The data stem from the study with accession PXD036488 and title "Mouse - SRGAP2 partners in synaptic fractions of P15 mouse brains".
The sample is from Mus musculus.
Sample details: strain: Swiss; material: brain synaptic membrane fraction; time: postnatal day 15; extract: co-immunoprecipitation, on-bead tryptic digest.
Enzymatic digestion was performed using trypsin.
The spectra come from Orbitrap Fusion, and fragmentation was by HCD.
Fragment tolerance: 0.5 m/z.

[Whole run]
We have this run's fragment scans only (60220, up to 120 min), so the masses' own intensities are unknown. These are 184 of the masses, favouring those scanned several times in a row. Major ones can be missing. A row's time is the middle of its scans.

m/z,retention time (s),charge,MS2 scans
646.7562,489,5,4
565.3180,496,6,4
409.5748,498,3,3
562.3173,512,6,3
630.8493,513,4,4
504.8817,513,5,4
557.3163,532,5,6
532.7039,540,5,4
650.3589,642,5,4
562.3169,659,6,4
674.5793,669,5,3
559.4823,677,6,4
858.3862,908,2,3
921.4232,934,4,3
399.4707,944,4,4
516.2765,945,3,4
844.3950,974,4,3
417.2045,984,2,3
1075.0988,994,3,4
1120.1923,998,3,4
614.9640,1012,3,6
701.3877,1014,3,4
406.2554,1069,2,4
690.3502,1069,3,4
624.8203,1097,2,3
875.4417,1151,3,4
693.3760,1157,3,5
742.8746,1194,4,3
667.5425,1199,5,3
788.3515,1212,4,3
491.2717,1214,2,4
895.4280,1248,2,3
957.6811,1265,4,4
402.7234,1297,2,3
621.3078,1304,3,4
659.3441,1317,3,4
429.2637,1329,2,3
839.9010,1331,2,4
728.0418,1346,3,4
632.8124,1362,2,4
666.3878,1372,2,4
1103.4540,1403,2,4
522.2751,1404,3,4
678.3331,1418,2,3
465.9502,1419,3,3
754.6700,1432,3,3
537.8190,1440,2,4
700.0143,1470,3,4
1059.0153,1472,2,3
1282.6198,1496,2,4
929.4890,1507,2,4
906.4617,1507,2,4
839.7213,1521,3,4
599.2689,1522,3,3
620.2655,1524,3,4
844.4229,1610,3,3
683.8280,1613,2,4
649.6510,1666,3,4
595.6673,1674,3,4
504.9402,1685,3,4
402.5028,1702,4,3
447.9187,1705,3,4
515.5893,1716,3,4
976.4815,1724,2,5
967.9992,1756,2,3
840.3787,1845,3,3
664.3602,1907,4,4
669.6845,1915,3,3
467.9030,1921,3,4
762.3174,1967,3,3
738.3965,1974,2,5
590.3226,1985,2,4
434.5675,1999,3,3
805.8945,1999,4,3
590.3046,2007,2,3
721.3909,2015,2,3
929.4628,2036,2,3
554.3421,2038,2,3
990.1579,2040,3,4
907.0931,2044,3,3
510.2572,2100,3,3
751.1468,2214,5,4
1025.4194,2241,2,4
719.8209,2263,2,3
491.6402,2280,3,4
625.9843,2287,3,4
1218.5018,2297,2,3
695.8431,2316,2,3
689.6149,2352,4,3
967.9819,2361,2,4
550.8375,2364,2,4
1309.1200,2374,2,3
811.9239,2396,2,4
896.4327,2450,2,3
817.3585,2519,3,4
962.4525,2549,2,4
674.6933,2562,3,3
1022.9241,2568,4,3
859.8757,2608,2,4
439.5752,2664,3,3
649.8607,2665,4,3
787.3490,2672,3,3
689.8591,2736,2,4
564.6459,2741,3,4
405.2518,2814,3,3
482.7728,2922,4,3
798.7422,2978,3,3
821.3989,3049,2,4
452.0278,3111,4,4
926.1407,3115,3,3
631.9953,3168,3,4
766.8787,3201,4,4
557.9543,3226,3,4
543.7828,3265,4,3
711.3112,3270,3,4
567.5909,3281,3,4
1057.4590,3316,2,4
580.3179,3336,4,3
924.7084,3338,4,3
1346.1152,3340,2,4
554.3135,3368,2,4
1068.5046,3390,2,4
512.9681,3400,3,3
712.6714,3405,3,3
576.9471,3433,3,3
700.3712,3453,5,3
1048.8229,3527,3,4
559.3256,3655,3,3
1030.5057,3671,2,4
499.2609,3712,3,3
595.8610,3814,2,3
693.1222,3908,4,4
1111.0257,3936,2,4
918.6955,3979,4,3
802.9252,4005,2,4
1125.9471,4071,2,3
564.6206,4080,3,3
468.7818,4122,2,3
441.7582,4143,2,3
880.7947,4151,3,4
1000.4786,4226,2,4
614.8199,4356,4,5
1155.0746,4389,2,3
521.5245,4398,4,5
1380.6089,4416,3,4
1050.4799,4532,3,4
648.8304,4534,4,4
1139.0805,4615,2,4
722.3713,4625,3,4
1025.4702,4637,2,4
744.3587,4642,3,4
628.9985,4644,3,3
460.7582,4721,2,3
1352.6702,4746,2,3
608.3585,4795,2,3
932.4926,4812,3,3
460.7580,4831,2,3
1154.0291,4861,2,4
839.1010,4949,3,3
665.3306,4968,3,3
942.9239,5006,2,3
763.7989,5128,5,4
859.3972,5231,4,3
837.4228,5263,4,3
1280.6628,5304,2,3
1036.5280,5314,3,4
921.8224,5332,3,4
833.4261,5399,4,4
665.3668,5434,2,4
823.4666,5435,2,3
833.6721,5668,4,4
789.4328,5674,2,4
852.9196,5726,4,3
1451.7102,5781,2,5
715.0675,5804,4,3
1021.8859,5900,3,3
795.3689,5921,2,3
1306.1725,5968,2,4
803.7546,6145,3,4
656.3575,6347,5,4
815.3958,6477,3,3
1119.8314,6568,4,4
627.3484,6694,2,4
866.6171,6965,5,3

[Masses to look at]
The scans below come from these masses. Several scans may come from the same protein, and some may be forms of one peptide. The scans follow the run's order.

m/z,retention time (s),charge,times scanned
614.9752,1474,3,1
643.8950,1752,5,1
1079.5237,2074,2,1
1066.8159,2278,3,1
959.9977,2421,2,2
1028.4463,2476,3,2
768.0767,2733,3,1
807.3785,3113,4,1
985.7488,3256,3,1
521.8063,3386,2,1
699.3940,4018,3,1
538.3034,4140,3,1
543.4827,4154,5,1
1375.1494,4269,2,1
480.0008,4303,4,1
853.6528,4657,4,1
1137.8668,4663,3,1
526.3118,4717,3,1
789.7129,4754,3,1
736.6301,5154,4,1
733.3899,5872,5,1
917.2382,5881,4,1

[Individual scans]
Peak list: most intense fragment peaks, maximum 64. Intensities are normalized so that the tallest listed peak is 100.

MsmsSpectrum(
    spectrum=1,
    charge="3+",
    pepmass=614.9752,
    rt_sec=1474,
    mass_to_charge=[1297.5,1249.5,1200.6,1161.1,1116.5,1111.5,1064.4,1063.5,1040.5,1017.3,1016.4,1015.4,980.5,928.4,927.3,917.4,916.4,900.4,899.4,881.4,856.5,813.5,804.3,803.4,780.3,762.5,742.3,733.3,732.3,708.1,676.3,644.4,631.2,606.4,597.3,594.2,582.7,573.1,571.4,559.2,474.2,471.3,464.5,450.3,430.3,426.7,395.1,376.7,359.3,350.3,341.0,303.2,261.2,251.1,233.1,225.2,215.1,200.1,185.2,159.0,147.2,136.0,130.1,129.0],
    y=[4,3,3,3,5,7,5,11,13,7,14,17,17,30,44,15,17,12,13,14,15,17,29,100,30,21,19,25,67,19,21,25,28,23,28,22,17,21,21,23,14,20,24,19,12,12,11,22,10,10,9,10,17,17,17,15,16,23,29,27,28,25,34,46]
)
Best hit: AQEQHSVFLATDRVNQ
Conf.: high
Other contenders: n/a
Interpreted peaks:
m/z 147.2: y1
m/z 261.2: y2
m/z 631.2: y5
m/z 732.3: y6
m/z 803.4: y7
m/z 916.4: y8
m/z 1063.5: y9
m/z 1249.5: y11
m/z 200.1: b2
m/z 594.2: b5
m/z 341.0: b6 2+
m/z 780.3: b7
m/z 927.3: b8
m/z 1040.5: b9
m/z 1111.5: b10
m/z 742.3: b13 2+
m/z 129.0: y1-H2O
m/z 813.5: y14-H2O 2+
m/z 899.4: y8-NH3 or a8
m/z 733.3: y6 iso1
m/z 804.3: y7 iso1
m/z 928.4: b8 iso1
m/z 1064.4: y9 iso1

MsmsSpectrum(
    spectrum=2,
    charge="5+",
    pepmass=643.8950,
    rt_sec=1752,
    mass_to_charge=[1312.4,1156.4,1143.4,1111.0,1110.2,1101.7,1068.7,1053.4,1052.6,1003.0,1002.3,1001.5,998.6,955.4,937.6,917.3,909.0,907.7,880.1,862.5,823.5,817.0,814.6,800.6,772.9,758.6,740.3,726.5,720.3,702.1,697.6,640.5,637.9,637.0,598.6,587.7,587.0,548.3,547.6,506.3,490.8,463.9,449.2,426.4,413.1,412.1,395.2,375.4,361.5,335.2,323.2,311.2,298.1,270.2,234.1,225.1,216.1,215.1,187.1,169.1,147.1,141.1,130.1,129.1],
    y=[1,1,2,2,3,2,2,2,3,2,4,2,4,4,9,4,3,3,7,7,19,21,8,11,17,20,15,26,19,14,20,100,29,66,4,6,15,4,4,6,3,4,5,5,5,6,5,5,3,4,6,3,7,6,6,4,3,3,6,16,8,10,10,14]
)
Best hit: QGEDNSHTQDTEDLEKDTREELPVNTSK
Conf.: high
Other contenders: n/a
Interpreted peaks:
m/z 147.1: y1
m/z 234.1: y2
m/z 335.2: y3
m/z 449.2: y4
m/z 548.3: y5
m/z 323.2: y6 2+
m/z 758.6: y7
m/z 637.0: y11 2+
m/z 823.5: y14 2+
m/z 880.1: y15 2+
m/z 937.6: y16 2+
m/z 1002.3: y17 2+
m/z 1052.6: y18 2+
m/z 702.1: y18 3+
m/z 1110.2: y19 2+
m/z 817.0: y21 3+
m/z 129.1: y1-H2O
m/z 998.6: y9-H2O
m/z 169.1: b2-NH3
m/z 298.1: b3-NH3
m/z 412.1: b4-H2O
m/z 720.3: b13-H2O 2+
m/z 587.0: y10 2+ or y15 3+
m/z 640.5: precursor-H2O 5+

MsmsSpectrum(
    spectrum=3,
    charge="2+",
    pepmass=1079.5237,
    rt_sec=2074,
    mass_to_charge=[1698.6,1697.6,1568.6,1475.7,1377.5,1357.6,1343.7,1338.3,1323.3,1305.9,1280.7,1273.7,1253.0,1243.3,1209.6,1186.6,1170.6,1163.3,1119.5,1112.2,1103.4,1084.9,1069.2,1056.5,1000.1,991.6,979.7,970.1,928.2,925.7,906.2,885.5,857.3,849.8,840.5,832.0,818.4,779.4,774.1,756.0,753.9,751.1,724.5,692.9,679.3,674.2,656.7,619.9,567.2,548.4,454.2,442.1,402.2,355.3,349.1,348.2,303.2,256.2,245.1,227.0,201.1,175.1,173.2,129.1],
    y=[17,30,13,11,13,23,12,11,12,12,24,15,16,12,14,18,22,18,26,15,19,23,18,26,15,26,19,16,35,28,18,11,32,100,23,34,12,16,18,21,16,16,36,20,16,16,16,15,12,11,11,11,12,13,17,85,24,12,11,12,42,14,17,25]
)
Best hit: SIFIPQDTHSAEDGNQGTIK
Conf.: fairly high
Other contenders: n/a
Interpreted peaks:
m/z 1119.5: y11
m/z 1357.6: y13
m/z 679.3: y13 2+
m/z 1697.6: y16
m/z 849.8: y16 2+
m/z 201.1: b2
m/z 348.2: b3
m/z 129.1: y1-H2O
m/z 619.9: y12-H2O 2+
m/z 840.5: y16-H2O 2+
m/z 885.5: b8-NH3
m/z 173.2: a2
m/z 1698.6: y16 iso1

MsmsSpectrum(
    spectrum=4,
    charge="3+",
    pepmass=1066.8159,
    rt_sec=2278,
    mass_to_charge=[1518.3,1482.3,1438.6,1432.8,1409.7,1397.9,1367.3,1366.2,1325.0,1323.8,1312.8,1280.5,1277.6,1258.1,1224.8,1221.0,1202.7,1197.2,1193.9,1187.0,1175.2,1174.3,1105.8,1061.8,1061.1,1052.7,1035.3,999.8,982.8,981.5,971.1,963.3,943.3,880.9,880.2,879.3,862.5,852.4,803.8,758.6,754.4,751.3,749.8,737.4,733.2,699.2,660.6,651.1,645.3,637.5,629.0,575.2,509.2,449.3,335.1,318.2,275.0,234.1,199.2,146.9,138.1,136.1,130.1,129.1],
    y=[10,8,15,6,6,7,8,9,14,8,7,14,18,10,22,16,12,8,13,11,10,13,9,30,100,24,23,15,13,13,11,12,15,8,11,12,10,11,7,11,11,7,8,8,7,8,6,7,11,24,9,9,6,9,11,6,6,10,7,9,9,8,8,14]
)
Compared with scan 2, this peptide measures about 17.01 Da lighter. The peaks in common include that scan's y1, y2, y3, y4, y7, y11 2+ and y18 2+.
Best hit: (pyro)-QGEDNSHTQDTEDLEKDTREELPVNTSK
Conf.: high
Other contenders: n/a
Interpreted peaks:
m/z 146.9: y1
m/z 234.1: y2
m/z 335.1: y3
m/z 449.3: y4
m/z 275.0: y5 2+
m/z 645.3: y6
m/z 758.6: y7
m/z 637.5: y11 2+
m/z 1052.7: y18 2+
m/z 1174.3: y20 2+
m/z 1224.8: y21 2+
m/z 862.5: y22 3+
m/z 751.3: b7
m/z 852.4: b8
m/z 1221.0: b21 2+
m/z 1277.6: b22 2+
m/z 1432.8: b25 2+
m/z 129.1: y1-H2O
m/z 318.2: y3-NH3
m/z 733.2: b7-H2O
m/z 963.3: b17 2+ or b9-NH3
m/z 1061.1: precursor-H2O 3+

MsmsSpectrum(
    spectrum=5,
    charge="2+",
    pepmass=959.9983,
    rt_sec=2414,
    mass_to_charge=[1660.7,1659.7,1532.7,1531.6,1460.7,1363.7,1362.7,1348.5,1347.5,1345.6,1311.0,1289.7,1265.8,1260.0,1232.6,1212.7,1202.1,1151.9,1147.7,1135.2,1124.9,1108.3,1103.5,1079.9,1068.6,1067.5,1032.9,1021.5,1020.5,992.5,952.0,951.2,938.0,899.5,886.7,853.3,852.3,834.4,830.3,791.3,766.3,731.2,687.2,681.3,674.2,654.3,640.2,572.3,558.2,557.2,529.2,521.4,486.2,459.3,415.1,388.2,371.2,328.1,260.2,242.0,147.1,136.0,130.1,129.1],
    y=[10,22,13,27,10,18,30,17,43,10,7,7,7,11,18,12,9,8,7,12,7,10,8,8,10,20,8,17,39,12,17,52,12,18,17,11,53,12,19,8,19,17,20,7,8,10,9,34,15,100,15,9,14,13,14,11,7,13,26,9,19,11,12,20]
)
Best hit: REEAAPPTPAPDDLAQLK
Conf.: high
Other contenders: n/a
Interpreted peaks:
m/z 147.1: y1
m/z 260.2: y2
m/z 388.2: y3
m/z 459.3: y4
m/z 572.3: y5
m/z 687.2: y6
m/z 899.5: y8
m/z 1067.5: y10
m/z 1265.8: y12
m/z 1362.7: y13
m/z 415.1: b3
m/z 486.2: b4
m/z 557.2: b5
m/z 654.3: b6
m/z 852.3: b8
m/z 1020.5: b10
m/z 1232.6: b12
m/z 1347.5: b13
m/z 1460.7: b14
m/z 1531.6: b15
m/z 1659.7: b16
m/z 830.3: b16 2+
m/z 371.2: y3-NH3
m/z 1345.6: y13-NH3
m/z 834.4: b8-H2O
m/z 529.2: a5
m/z 992.5: a10
m/z 129.1: a1 or y1-H2O
m/z 951.2: precursor-H2O 2+
m/z 558.2: b5 iso1
m/z 853.3: b8 iso1
m/z 1021.5: b10 iso1
m/z 1068.6: y10 iso1
m/z 1348.5: b13 iso1
m/z 1363.7: y13 iso1
m/z 1532.7: b15 iso1
m/z 1660.7: b16 iso1

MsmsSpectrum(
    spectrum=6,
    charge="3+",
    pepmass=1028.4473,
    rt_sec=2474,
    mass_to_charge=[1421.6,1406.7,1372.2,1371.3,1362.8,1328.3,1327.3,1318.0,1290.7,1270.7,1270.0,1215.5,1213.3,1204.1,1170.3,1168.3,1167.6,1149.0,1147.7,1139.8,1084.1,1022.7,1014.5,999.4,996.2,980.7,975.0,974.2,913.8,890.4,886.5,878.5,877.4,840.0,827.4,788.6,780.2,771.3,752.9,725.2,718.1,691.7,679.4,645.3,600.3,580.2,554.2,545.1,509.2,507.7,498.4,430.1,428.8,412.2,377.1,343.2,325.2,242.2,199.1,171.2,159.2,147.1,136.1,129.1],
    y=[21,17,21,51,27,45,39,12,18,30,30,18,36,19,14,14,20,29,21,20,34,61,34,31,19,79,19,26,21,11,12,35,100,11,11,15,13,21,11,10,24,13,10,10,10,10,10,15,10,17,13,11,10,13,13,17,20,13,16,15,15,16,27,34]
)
Best hit: SGPTSDNEEEDDEEDGSYLHPSLFASKK
Conf.: high
Other contenders: n/a
Interpreted peaks:
m/z 147.1: y1
m/z 580.2: y5
m/z 780.2: y7
m/z 877.4: y8
m/z 1014.5: y9
m/z 1290.7: y11
m/z 718.1: y13 2+
m/z 840.0: y15 2+
m/z 1084.1: y19 2+
m/z 1149.0: y20 2+
m/z 1213.3: y21 2+
m/z 1270.0: y22 2+
m/z 1327.3: y23 2+
m/z 1371.3: y24 2+
m/z 1421.6: y25 2+
m/z 980.7: y26 3+
m/z 999.4: y27 3+
m/z 242.2: b3
m/z 343.2: b4
m/z 430.1: b5
m/z 545.1: b6
m/z 129.1: y1-H2O
m/z 325.2: b4-H2O
m/z 412.2: b5-H2O
m/z 771.3: b8-NH3
m/z 1022.7: precursor-H2O 3+
m/z 136.1: imm Y
m/z 878.5: y8 iso1

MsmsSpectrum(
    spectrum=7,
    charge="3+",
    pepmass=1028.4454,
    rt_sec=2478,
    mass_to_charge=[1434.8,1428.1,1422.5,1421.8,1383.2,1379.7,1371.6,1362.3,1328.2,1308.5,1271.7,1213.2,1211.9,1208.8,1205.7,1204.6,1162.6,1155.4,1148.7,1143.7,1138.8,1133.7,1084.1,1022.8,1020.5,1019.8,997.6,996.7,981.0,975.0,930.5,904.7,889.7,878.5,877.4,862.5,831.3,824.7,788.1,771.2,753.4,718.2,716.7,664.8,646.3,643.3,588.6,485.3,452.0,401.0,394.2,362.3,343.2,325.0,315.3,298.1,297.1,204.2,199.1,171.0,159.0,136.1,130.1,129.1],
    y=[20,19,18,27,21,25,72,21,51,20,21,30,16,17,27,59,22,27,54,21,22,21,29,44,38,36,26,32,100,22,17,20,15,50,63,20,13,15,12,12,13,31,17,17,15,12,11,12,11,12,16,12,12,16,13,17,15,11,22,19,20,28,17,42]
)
The same precursor as scan 6 and at about the same time. Shared peaks include that scan's b4, y8, y13 2+, y19 2+, y20 2+, y21 2+ and y25 2+.
Best hit: SGPTSDNEEEDDEEDGSYLHPSLFASKK
Conf.: fairly high
Other contenders: n/a
Interpreted peaks:
m/z 362.3: y3
m/z 877.4: y8
m/z 1434.8: y13
m/z 718.2: y13 2+
m/z 904.7: y16 2+
m/z 1019.8: y18 2+
m/z 1084.1: y19 2+
m/z 1148.7: y20 2+
m/z 1213.2: y21 2+
m/z 1421.8: y25 2+
m/z 343.2: b4
m/z 788.1: b8
m/z 129.1: y1-H2O
m/z 771.2: b8-NH3
m/z 1022.8: precursor-H2O 3+
m/z 136.1: imm Y

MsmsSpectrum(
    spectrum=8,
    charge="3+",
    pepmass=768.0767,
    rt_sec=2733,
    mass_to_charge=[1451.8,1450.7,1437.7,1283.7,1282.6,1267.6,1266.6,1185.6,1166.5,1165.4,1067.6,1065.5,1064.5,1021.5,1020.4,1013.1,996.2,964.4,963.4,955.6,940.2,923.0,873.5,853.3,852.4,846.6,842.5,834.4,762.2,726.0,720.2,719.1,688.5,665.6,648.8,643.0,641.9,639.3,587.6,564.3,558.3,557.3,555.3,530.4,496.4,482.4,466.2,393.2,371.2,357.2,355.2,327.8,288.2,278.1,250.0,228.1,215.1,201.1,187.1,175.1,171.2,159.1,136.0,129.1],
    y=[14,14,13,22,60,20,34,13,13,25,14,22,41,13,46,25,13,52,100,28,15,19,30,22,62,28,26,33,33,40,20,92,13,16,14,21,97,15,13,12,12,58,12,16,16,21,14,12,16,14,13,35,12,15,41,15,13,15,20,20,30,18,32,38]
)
Against scan 5, the neutral mass is about 383.23 Da heavier. Recurring here: that scan's b5, b8 and b10. Shifted by that mass: scan 5's y1 to 530.4 (y4 here), y4 to 842.5 (y7 here), y5 to 955.6 (y8 here), y8 to 1282.6 (y11 here), y10 to 1450.7 (y13 here).
Best hit: REEAAPPTPAPDDLAQLKNLR
Conf.: high
Other contenders: n/a
Interpreted peaks:
m/z 175.1: y1
m/z 288.2: y2
m/z 530.4: y4
m/z 842.5: y7
m/z 955.6: y8
m/z 1185.6: y10
m/z 1282.6: y11
m/z 641.9: y11 2+
m/z 1450.7: y13
m/z 726.0: y13 2+
m/z 873.5: y16 2+
m/z 557.3: b5
m/z 327.8: b6 2+
m/z 852.4: b8
m/z 1020.4: b10
m/z 1064.5: b20 2+
m/z 834.4: b8-H2O
m/z 129.1: a1
m/z 762.2: precursor-H2O 3+
m/z 558.3: b5 iso1
m/z 853.3: b8 iso1
m/z 1021.5: b10 iso1
m/z 1283.7: y11 iso1
m/z 1451.8: y13 iso1

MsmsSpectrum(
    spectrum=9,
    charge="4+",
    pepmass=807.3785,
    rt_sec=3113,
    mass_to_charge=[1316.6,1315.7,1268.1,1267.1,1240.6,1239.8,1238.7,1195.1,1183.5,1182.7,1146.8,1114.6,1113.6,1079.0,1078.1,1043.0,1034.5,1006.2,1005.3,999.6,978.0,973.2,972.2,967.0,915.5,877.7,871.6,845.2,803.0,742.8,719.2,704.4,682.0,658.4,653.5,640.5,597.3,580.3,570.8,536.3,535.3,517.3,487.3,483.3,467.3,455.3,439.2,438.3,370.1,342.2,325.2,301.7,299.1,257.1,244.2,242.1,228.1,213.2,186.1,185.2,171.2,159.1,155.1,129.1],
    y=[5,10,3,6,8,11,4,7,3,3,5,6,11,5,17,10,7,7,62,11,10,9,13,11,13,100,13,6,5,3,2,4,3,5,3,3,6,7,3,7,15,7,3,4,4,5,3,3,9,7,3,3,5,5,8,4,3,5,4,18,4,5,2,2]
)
Best hit: LGAGALNPGSYASLEDTSDKMDGTASDDGRVR
Conf.: high
Other contenders: n/a
Interpreted peaks:
m/z 487.3: y4
m/z 244.2: y4 2+
m/z 301.7: y5 2+
m/z 438.3: y8 2+
m/z 517.3: y10 2+
m/z 704.4: y13 2+
m/z 978.0: y18 2+
m/z 1034.5: y19 2+
m/z 1078.1: y20 2+
m/z 1113.6: y21 2+
m/z 1195.1: y22 2+
m/z 1238.7: y23 2+
m/z 1267.1: y24 2+
m/z 1315.7: y25 2+
m/z 877.7: y25 3+
m/z 915.5: y26 3+
m/z 171.2: b2
m/z 242.1: b3
m/z 299.1: b4
m/z 370.1: b5
m/z 483.3: b6
m/z 597.3: b7
m/z 257.1: y2-NH3
m/z 871.6: y25-H2O 3+

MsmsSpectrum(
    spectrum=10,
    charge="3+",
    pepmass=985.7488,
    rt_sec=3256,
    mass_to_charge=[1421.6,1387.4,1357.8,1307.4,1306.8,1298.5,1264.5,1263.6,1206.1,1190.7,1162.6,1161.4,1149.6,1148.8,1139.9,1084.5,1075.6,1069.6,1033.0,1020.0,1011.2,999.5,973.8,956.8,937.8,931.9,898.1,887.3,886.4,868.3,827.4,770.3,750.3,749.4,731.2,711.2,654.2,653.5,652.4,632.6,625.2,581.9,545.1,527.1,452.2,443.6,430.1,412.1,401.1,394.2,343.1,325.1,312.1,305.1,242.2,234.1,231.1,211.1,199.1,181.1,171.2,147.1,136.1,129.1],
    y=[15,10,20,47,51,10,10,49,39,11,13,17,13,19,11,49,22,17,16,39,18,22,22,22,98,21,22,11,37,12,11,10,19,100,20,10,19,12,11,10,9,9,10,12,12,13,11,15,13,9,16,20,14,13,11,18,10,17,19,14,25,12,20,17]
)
Relative to scan 7, the neutral mass is about 128.09 Da lighter. The peaks in common include that scan's b4. Shifted by that mass, divided by the ion's charge: that scan's y3 to 234.1 (y2 here), y8 to 749.4 (y7 here), y13 to 1306.8 (y12 here), y19 2+ to 1020.0 (y18 2+ here), y20 2+ to 1084.5 (y19 2+ here).
Best hit: SGPTSDNEEEDDEEDGSYLHPSLFASK
Conf.: high
Other contenders: n/a
Interpreted peaks:
m/z 147.1: y1
m/z 234.1: y2
m/z 305.1: y3
m/z 452.2: y4
m/z 652.4: y6
m/z 749.4: y7
m/z 886.4: y8
m/z 999.5: y9
m/z 581.9: y10 2+
m/z 1306.8: y12
m/z 1421.6: y13
m/z 898.1: y16 2+
m/z 1020.0: y18 2+
m/z 1084.5: y19 2+
m/z 1206.1: y21 2+
m/z 1263.6: y22 2+
m/z 1307.4: y23 2+
m/z 1357.8: y24 2+
m/z 937.8: y25 3+
m/z 956.8: y26 3+
m/z 242.2: b3
m/z 343.1: b4
m/z 430.1: b5
m/z 545.1: b6
m/z 1161.4: b11
m/z 129.1: y1-H2O
m/z 1075.6: y19-H2O 2+
m/z 325.1: b4-H2O
m/z 412.1: b5-H2O
m/z 770.3: b8-H2O
m/z 136.1: imm Y
m/z 750.3: y7 iso1
m/z 887.3: y8 iso1

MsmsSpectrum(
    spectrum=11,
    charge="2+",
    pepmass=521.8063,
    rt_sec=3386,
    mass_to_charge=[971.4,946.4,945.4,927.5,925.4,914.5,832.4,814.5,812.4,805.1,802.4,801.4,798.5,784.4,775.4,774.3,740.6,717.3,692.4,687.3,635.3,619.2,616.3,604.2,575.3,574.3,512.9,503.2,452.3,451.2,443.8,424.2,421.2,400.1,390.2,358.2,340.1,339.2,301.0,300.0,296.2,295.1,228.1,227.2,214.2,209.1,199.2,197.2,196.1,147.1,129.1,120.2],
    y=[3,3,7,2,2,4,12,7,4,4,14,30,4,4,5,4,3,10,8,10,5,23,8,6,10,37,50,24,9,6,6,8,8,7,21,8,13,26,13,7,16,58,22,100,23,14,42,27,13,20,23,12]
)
Best hit: QINIALGWK
Conf.: high
Other contenders: n/a
Interpreted peaks:
m/z 147.1: y1
m/z 390.2: y3
m/z 503.2: y4
m/z 574.3: y5
m/z 687.3: y6
m/z 801.4: y7
m/z 914.5: y8
m/z 129.1: y1-H2O
m/z 784.4: y7-NH3
m/z 339.2: b3-NH3
m/z 451.2: b4-H2O
m/z 452.3: b4-NH3
m/z 635.3: b6-H2O
m/z 692.4: b7-H2O
m/z 214.2: a2
m/z 512.9: precursor-H2O 2+
m/z 575.3: y5 iso1
m/z 802.4: y7 iso1

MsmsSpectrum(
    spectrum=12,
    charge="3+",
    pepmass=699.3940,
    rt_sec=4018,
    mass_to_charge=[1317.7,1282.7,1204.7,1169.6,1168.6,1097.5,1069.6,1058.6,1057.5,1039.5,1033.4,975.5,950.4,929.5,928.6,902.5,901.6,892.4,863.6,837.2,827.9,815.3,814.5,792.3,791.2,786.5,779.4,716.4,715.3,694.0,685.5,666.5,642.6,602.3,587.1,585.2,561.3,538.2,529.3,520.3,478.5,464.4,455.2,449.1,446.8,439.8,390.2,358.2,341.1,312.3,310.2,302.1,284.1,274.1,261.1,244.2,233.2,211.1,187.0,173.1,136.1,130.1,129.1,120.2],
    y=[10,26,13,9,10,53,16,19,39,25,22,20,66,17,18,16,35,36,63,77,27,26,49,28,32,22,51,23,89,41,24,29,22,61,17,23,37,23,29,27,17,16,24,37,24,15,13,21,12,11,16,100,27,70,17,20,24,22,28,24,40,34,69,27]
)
Best hit: RALNFLVNEFLLKNNYK
Conf.: high
Other contenders: n/a
Interpreted peaks:
m/z 310.2: y2
m/z 538.2: y4
m/z 779.4: y6
m/z 892.4: y7
m/z 446.8: y7 2+
m/z 1039.5: y8
m/z 1168.6: y9
m/z 1282.7: y10
m/z 341.1: b3
m/z 455.2: b4
m/z 602.3: b5
m/z 302.1: b5 2+
m/z 715.3: b6
m/z 358.2: b6 2+
m/z 814.5: b7
m/z 928.6: b8
m/z 1057.5: b9
m/z 529.3: b9 2+
m/z 1204.7: b10
m/z 1317.7: b11
m/z 837.2: b14 2+
m/z 975.5: b16 2+
m/z 211.1: b2-NH3
m/z 827.9: b14-H2O 2+
m/z 129.1: a1 or y1-H2O
m/z 390.2: y6 2+ or y9 3+
m/z 585.2: y9 2+ or b5-NH3
m/z 136.1: imm Y
m/z 716.4: b6 iso1
m/z 815.3: b7 iso1
m/z 1058.6: b9 iso1
m/z 1169.6: y9 iso1

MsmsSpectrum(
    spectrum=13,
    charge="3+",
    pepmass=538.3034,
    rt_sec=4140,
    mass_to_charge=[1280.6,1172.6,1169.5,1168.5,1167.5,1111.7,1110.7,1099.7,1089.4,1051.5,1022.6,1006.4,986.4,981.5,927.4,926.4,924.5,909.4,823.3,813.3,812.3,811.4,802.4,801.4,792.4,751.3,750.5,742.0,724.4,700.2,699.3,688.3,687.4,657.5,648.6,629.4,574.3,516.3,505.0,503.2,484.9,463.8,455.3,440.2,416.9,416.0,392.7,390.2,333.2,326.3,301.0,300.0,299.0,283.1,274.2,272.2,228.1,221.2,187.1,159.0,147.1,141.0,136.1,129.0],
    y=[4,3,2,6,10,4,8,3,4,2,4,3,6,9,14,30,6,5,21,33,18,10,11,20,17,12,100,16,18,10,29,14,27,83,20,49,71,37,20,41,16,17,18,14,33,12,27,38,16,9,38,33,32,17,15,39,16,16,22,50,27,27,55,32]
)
Compared with scan 11, the neutral mass is about 570.29 Da heavier. Recurring here: scan 11's y1, y3, y4, y5, y6 and y7.
Best hit: LWDRQINIALGWK
Conf.: high
Other contenders: n/a
Interpreted peaks:
m/z 147.1: y1
m/z 333.2: y2
m/z 390.2: y3
m/z 503.2: y4
m/z 574.3: y5
m/z 687.4: y6
m/z 801.4: y7
m/z 657.5: y11 2+
m/z 750.5: y12 2+
m/z 300.0: b2
m/z 699.3: b5
m/z 812.3: b6
m/z 926.4: b7
m/z 463.8: b7 2+
m/z 1110.7: b9
m/z 1280.6: b11
m/z 129.0: y1-H2O
m/z 283.1: b2-NH3
m/z 909.4: b7-NH3
m/z 1022.6: b8-NH3
m/z 272.2: a2
m/z 159.0: imm W
m/z 688.3: y6 iso1
m/z 700.2: b5 iso1
m/z 802.4: y7 iso1
m/z 927.4: b7 iso1
m/z 1111.7: b9 iso1

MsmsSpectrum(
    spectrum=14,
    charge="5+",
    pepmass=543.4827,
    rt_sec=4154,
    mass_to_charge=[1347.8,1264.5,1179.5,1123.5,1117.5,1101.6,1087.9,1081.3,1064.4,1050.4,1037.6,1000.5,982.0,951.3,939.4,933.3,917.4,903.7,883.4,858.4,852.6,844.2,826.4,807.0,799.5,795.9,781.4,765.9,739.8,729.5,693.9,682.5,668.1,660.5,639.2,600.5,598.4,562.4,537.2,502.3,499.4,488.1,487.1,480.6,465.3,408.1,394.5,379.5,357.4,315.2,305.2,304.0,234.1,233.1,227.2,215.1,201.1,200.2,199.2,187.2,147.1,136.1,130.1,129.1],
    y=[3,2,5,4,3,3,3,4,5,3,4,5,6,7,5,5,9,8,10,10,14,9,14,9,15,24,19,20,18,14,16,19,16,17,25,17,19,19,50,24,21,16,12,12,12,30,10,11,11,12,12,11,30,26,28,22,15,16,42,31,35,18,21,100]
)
Best hit: LLGKEVPEHITEEDLKTLMECASK
Conf.: high
Other contenders: n/a
Interpreted peaks:
m/z 147.1: y1
m/z 234.1: y2
m/z 305.2: y3
m/z 408.1: y4
m/z 537.2: y5
m/z 781.4: y7
m/z 1123.5: y10
m/z 562.4: y10 2+
m/z 799.5: y14 2+
m/z 1037.6: y18 2+
m/z 227.2: b2
m/z 502.3: b9 2+
m/z 795.9: b14 2+
m/z 852.6: b15 2+
m/z 129.1: y1-H2O
m/z 739.8: y13-H2O 2+
m/z 729.5: b13-H2O 2+
m/z 199.2: a2

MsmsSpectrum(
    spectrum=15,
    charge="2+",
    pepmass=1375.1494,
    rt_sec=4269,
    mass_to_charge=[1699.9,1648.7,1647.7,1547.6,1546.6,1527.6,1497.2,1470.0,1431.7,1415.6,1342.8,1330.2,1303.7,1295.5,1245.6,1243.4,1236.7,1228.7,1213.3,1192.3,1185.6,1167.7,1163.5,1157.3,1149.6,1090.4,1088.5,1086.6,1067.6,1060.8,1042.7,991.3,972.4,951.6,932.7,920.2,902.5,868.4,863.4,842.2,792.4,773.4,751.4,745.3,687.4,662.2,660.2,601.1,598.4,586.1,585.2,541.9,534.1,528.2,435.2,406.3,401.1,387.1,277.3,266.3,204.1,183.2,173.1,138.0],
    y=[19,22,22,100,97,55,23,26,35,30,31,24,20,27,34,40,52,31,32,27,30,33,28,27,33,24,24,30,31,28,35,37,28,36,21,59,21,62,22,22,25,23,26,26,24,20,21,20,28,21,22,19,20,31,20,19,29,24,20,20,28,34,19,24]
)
Best hit: GELSDTGIESLTPEETVAGAEEQATSK
Conf.: high
Other contenders: n/a
Interpreted peaks:
m/z 406.3: y4
m/z 534.1: y5
m/z 792.4: y7
m/z 863.4: y8
m/z 920.2: y9
m/z 991.3: y10
m/z 1090.4: y11
m/z 1546.6: y15
m/z 1647.7: y16
m/z 387.1: b4
m/z 660.2: b7
m/z 773.4: b8
m/z 902.5: b9
m/z 585.2: b6-H2O
m/z 1185.6: b12-H2O
m/z 745.3: a8
m/z 1547.6: y15 iso1
m/z 1648.7: y16 iso1

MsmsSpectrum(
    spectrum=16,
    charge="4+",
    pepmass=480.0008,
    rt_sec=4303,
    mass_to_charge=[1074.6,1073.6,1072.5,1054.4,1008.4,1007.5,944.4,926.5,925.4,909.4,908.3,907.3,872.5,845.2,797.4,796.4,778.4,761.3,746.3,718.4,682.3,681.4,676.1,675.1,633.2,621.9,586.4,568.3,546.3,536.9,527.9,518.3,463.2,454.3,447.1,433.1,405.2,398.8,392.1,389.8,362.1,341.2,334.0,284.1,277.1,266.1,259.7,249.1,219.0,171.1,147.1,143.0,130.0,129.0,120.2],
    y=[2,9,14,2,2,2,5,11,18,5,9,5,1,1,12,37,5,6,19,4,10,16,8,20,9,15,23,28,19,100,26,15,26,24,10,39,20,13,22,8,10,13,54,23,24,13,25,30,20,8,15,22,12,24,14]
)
Best hit: ADM(ox)VIEAVFEDLGVKHK
Conf.: high
Other contenders: n/a
Interpreted peaks:
m/z 147.1: y1
m/z 284.1: y2
m/z 568.3: y5
m/z 681.4: y6
m/z 341.2: y6 2+
m/z 796.4: y7
m/z 398.8: y7 2+
m/z 925.4: y8
m/z 463.2: y8 2+
m/z 1072.5: y9
m/z 536.9: y9 2+
m/z 586.4: y10 2+
m/z 621.9: y11 2+
m/z 334.0: b3
m/z 433.1: b4
m/z 546.3: b5
m/z 746.3: b7
m/z 129.0: y1-H2O
m/z 266.1: y2-H2O
m/z 778.4: y7-H2O
m/z 454.3: y8-H2O 2+
m/z 527.9: y9-H2O 2+
m/z 405.2: a4
m/z 518.3: a5
m/z 718.4: a7
m/z 675.1: b6 or b12 2+
m/z 120.2: imm F
m/z 682.3: y6 iso1
m/z 797.4: y7 iso1
m/z 926.5: y8 iso1
m/z 1073.6: y9 iso1

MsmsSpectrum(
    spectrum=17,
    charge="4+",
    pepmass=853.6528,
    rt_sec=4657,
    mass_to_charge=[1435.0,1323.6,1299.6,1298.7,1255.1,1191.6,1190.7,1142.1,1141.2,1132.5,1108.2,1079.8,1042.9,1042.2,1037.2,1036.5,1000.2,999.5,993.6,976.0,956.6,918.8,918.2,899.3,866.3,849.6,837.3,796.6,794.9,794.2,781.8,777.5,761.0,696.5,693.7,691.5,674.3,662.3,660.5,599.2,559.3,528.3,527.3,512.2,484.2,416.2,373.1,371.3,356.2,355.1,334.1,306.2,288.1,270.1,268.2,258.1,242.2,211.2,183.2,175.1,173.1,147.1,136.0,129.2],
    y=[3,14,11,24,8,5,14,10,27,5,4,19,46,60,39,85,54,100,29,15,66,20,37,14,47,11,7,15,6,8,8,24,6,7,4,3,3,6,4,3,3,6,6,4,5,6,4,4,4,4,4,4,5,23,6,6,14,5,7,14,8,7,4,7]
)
Best hit: SSIQEDGVSEVSDKDEDSLASTRELIEMWR
Conf.: high
Other contenders: n/a
Interpreted peaks:
m/z 696.5: y11 2+
m/z 796.6: y13 2+
m/z 918.8: y15 2+
m/z 976.0: y16 2+
m/z 1141.2: y19 2+
m/z 1190.7: y20 2+
m/z 794.2: y20 3+
m/z 1255.1: y21 2+
m/z 837.3: y21 3+
m/z 1298.7: y22 2+
m/z 866.3: y22 3+
m/z 899.3: y23 3+
m/z 956.6: y25 3+
m/z 999.5: y26 3+
m/z 1042.2: y27 3+
m/z 288.1: b3
m/z 416.2: b4
m/z 993.6: y26-H2O 3+
m/z 270.1: b3-H2O
m/z 527.3: b5-H2O
m/z 147.1: a2
m/z 175.1: y1 or b2
m/z 1079.8: y28 3+ or b29 3+

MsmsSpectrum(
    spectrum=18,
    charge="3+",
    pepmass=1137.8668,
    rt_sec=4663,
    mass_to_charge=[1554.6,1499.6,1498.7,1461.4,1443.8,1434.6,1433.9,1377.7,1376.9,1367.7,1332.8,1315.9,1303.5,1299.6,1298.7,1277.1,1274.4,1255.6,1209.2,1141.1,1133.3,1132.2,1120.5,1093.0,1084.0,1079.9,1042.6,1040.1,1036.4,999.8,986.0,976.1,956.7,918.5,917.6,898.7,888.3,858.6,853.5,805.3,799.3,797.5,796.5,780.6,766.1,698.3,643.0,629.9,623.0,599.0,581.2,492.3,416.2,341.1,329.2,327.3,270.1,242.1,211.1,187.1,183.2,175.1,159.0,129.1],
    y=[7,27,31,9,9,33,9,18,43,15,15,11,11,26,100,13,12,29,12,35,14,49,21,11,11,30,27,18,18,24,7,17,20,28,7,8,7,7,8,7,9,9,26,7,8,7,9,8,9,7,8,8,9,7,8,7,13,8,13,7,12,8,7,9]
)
Same neutral mass as scan 17, at another charge and at about the same time. Recurring here: that scan's b4, y13 2+, y15 2+, y16 2+, y19 2+, y22 2+, y25 3+ and y26 3+.
Best hit: SSIQEDGVSEVSDKDEDSLASTRELIEMWR
Conf.: fairly high
Other contenders: n/a
Interpreted peaks:
m/z 492.3: y3
m/z 796.5: y13 2+
m/z 918.5: y15 2+
m/z 976.1: y16 2+
m/z 1040.1: y17 2+
m/z 1141.1: y19 2+
m/z 1298.7: y22 2+
m/z 1376.9: y24 2+
m/z 1434.6: y25 2+
m/z 956.7: y25 3+
m/z 1498.7: y26 2+
m/z 999.8: y26 3+
m/z 416.2: b4
m/z 853.5: b16 2+
m/z 1367.7: y24-H2O 2+
m/z 270.1: b3-H2O
m/z 799.3: b8-NH3
m/z 1443.8: b14-H2O
m/z 1274.4: b24-H2O 2+
m/z 1079.9: y28 3+ or b29 3+
m/z 159.0: imm W

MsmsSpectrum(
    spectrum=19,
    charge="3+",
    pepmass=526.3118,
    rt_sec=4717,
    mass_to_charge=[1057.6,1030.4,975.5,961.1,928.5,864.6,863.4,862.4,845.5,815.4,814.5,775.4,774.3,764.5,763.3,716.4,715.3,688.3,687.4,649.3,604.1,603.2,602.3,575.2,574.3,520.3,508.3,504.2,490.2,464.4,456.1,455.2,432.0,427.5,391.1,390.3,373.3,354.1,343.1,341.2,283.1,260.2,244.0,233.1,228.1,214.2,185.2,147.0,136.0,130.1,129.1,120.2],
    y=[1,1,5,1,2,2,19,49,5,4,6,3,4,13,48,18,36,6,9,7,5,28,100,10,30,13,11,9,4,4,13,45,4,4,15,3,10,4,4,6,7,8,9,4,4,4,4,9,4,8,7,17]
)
Relative to scan 12, this peptide measures about 519.25 Da lighter. The peaks in common include scan 12's b3, b4, b5, b6, b7, b8 and b9. Shifted by that mass: scan 12's y6 to 260.2 (y2 here), y8 to 520.3 (y4 here), y9 to 649.3 (y5 here), y10 to 763.3 (y6 here).
Best hit: RALNFLVNEFLLK
Conf.: high
Other contenders: n/a
Interpreted peaks:
m/z 147.0: y1
m/z 260.2: y2
m/z 520.3: y4
m/z 649.3: y5
m/z 763.3: y6
m/z 862.4: y7
m/z 432.0: y7 2+
m/z 975.5: y8
m/z 228.1: b2
m/z 341.2: b3
m/z 455.2: b4
m/z 602.3: b5
m/z 715.3: b6
m/z 814.5: b7
m/z 928.5: b8
m/z 1057.6: b9
m/z 845.5: y7-NH3
m/z 574.3: a5
m/z 687.4: a6
m/z 373.3: y3 or y6-H2O 2+
m/z 120.2: imm F
m/z 456.1: b4 iso1
m/z 603.2: b5 iso1
m/z 716.4: b6 iso1
m/z 764.5: y6 iso1
m/z 863.4: y7 iso1

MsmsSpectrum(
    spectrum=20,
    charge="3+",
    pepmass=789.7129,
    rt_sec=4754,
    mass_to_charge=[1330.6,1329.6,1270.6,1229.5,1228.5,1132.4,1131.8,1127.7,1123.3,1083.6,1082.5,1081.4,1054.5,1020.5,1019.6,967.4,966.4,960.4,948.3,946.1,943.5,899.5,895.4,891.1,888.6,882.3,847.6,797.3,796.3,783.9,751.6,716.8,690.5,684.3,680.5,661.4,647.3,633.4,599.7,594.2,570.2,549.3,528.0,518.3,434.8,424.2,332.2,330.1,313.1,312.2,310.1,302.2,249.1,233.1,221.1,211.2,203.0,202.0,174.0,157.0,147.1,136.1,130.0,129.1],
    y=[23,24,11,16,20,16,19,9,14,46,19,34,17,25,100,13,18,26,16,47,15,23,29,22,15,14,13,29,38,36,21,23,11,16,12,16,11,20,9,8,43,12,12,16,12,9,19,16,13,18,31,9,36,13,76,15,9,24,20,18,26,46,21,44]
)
Best hit: NSQFDFLRFDHYLNPYYK
Conf.: high
Other contenders: n/a
Interpreted peaks:
m/z 147.1: y1
m/z 310.1: y2
m/z 570.2: y4
m/z 684.3: y5
m/z 960.4: y7
m/z 549.3: y8 2+
m/z 680.5: y10 2+
m/z 888.6: y13 2+
m/z 946.1: y14 2+
m/z 1019.6: y15 2+
m/z 1083.6: y16 2+
m/z 751.6: y17 3+
m/z 202.0: b2
m/z 330.1: b3
m/z 1270.6: b10
m/z 899.5: b14 2+
m/z 129.1: y1-H2O
m/z 312.2: b3-H2O
m/z 174.0: a2
m/z 783.9: precursor-H2O 3+
m/z 136.1: imm Y

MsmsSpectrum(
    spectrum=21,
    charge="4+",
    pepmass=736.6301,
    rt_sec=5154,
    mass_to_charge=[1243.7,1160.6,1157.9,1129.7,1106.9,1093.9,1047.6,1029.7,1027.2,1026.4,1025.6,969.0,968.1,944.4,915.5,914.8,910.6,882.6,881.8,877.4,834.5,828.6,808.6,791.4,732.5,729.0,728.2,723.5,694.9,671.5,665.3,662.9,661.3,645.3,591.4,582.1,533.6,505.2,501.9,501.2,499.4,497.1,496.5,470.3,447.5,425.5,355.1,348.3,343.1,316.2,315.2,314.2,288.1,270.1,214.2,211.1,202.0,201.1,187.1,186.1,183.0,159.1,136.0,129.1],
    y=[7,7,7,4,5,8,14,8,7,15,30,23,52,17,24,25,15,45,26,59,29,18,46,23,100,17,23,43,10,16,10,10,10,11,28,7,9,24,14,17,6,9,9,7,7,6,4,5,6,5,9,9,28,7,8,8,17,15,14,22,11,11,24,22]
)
Best hit: NSLKEANHDGDFGITLTELRALMELR
Conf.: high
Other contenders: n/a
Interpreted peaks:
m/z 288.1: y2
m/z 661.3: y5
m/z 732.5: y6
m/z 501.2: y8 2+
m/z 723.5: y12 2+
m/z 808.6: y14 2+
m/z 881.8: y15 2+
m/z 968.1: y17 2+
m/z 1025.6: y18 2+
m/z 1093.9: y19 2+
m/z 834.5: y22 3+
m/z 202.0: b2
m/z 315.2: b3
m/z 505.2: b9 2+
m/z 591.4: b11 2+
m/z 1106.9: b20 2+
m/z 270.1: y2-H2O
m/z 791.4: b15-H2O 2+ or y21 3+
m/z 877.4: y23 3+ or b8-NH3

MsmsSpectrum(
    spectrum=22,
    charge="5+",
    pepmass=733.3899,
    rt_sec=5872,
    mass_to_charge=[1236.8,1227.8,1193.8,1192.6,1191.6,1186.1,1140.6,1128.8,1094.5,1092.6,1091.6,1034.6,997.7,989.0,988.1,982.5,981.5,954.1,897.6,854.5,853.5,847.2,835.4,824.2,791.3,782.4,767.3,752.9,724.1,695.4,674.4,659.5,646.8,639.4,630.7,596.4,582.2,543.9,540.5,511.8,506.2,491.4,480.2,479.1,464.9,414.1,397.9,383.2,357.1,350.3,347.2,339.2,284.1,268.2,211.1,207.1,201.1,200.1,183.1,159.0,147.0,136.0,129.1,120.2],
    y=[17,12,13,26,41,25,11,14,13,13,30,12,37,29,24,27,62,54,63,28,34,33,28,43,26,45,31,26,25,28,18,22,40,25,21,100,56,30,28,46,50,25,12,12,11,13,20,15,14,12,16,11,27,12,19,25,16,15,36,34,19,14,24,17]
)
Best hit: QVIREDLGKEIHDLFLSFDDTPLGAASLAQVHK
Conf.: high
Other contenders: n/a
Interpreted peaks:
m/z 147.0: y1
m/z 284.1: y2
m/z 383.2: y3
m/z 582.2: y5
m/z 695.4: y6
m/z 782.4: y7
m/z 853.5: y8
m/z 981.5: y10
m/z 491.4: y10 2+
m/z 1094.5: y11
m/z 1191.6: y12
m/z 596.4: y12 2+
m/z 646.8: y13 2+
m/z 767.3: b13 2+
m/z 824.2: b14 2+
m/z 897.6: b15 2+
m/z 954.1: b16 2+
m/z 997.7: b17 2+
m/z 1128.8: b19 2+
m/z 1186.1: b20 2+
m/z 791.3: b20 3+
m/z 1236.8: b21 2+
m/z 129.1: y1-H2O
m/z 211.1: b2-NH3
m/z 200.1: a2
m/z 835.4: y16 2+ or y8-H2O
m/z 120.2: imm F
m/z 982.5: y10 iso1
m/z 1192.6: y12 iso1

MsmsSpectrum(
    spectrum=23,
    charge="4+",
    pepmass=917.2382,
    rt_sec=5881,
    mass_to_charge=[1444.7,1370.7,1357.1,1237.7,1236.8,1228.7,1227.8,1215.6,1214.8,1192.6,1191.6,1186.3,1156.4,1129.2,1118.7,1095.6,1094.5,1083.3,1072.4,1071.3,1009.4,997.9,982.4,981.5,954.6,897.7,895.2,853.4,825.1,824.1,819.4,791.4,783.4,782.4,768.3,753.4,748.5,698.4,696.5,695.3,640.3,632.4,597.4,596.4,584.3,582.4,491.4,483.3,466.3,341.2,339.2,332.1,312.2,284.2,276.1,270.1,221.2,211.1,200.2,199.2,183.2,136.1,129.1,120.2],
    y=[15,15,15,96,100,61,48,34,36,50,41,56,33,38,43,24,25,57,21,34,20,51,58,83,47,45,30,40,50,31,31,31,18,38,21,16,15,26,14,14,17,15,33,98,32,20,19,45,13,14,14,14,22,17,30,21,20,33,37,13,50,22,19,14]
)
Best hit: QVIREDLGKEIHDLFLSFDDTPLGAASLAQVHK as its M+3 isotope
Conf.: fairly high
Other contenders: Q(deam)VIREDLGKEIHDLFLSFDDTPLGAASLAQVHK as its M+2 isotope - very low
Either deamidation, or the instrument picked a heavier isotope.
Interpreted peaks (top candidate):
m/z 284.2: y2
m/z 582.4: y5
m/z 695.3: y6
m/z 782.4: y7
m/z 853.4: y8
m/z 981.5: y10
m/z 491.4: y10 2+
m/z 1191.6: y12
m/z 596.4: y12 2+
m/z 1009.4: y19 2+
m/z 341.2: b3
m/z 824.1: b14 2+
m/z 897.7: b15 2+
m/z 997.9: b17 2+
m/z 1071.3: b18 2+
m/z 1186.3: b20 2+
m/z 791.4: b20 3+
m/z 1236.8: b21 2+
m/z 129.1: y1-H2O
m/z 1227.8: b21-H2O 2+
m/z 200.2: a2
m/z 1094.5: y11 or b30 3+
m/z 120.2: imm F
m/z 783.4: y7 iso1
m/z 982.4: y10 iso1

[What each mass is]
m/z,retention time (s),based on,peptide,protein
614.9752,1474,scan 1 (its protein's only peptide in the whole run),AQEQHSVFLATDRVNQ,Rspo2 (rests on one peptide)
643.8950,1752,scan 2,QGEDNSHTQDTEDLEKDTREELPVNTSK,Mtdh
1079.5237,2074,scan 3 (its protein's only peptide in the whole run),SIFIPQDTHSAEDGNQGTIK,Map4k3 (rests on one peptide)
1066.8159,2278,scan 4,(pyro)-QGEDNSHTQDTEDLEKDTREELPVNTSK,Mtdh
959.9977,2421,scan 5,REEAAPPTPAPDDLAQLK,Mtdh
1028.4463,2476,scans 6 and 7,SGPTSDNEEEDDEEDGSYLHPSLFASKK,Sfswap
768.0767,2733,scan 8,REEAAPPTPAPDDLAQLKNLR,Mtdh
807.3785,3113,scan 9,LGAGALNPGSYASLEDTSDKMDGTASDDGRVR,Clasp2
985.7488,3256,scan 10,SGPTSDNEEEDDEEDGSYLHPSLFASK,Sfswap
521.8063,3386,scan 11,QINIALGWK,Trmt10c
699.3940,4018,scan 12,RALNFLVNEFLLKNNYK,Relch
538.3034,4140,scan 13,LWDRQINIALGWK,Trmt10c
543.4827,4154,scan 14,LLGKEVPEHITEEDLKTLMECASK,Trmt10c
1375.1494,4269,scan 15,GELSDTGIESLTPEETVAGAEEQATSK,Phactr2
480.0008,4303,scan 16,ADM(ox)VIEAVFEDLGVKHK,Hadha
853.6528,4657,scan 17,SSIQEDGVSEVSDKDEDSLASTRELIEMWR,Trmt10c
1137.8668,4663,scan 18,SSIQEDGVSEVSDKDEDSLASTRELIEMWR,Trmt10c
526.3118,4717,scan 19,RALNFLVNEFLLK,Relch
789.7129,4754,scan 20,NSQFDFLRFDHYLNPYYK,Sfswap
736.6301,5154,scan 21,NSLKEANHDGDFGITLTELRALMELR,Atp2b1
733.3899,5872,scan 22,QVIREDLGKEIHDLFLSFDDTPLGAASLAQVHK,Adck1
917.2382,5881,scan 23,QVIREDLGKEIHDLFLSFDDTPLGAASLAQVHK as its M+3 isotope,Adck1

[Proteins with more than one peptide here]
- Scans 2, 4, 5 and 8: 3 peptides of Protein LYRIC (Mtdh, Q80WJ7). These scans cover residues 89-109 and 449-476 of its 579 residues.
- Scans 6, 7, 10 and 20: 3 peptides of Splicing factor, suppressor of white-apricot homolog (Sfswap, Q3USH5). These scans cover residues 237-254 and 279-306 of its 945 residues.
- Scans 11, 13, 14, 17 and 18: 4 peptides of tRNA methyltransferase 10 homolog C (Trmt10c, Q3UFY8). These scans cover residues 68-121 and 177-189 of its 414 residues.
- Scans 12 and 19: 2 peptides of RAB11-binding protein RELCH (Relch, Q148V7). These scans cover residues 257-273 of its 1216 residues.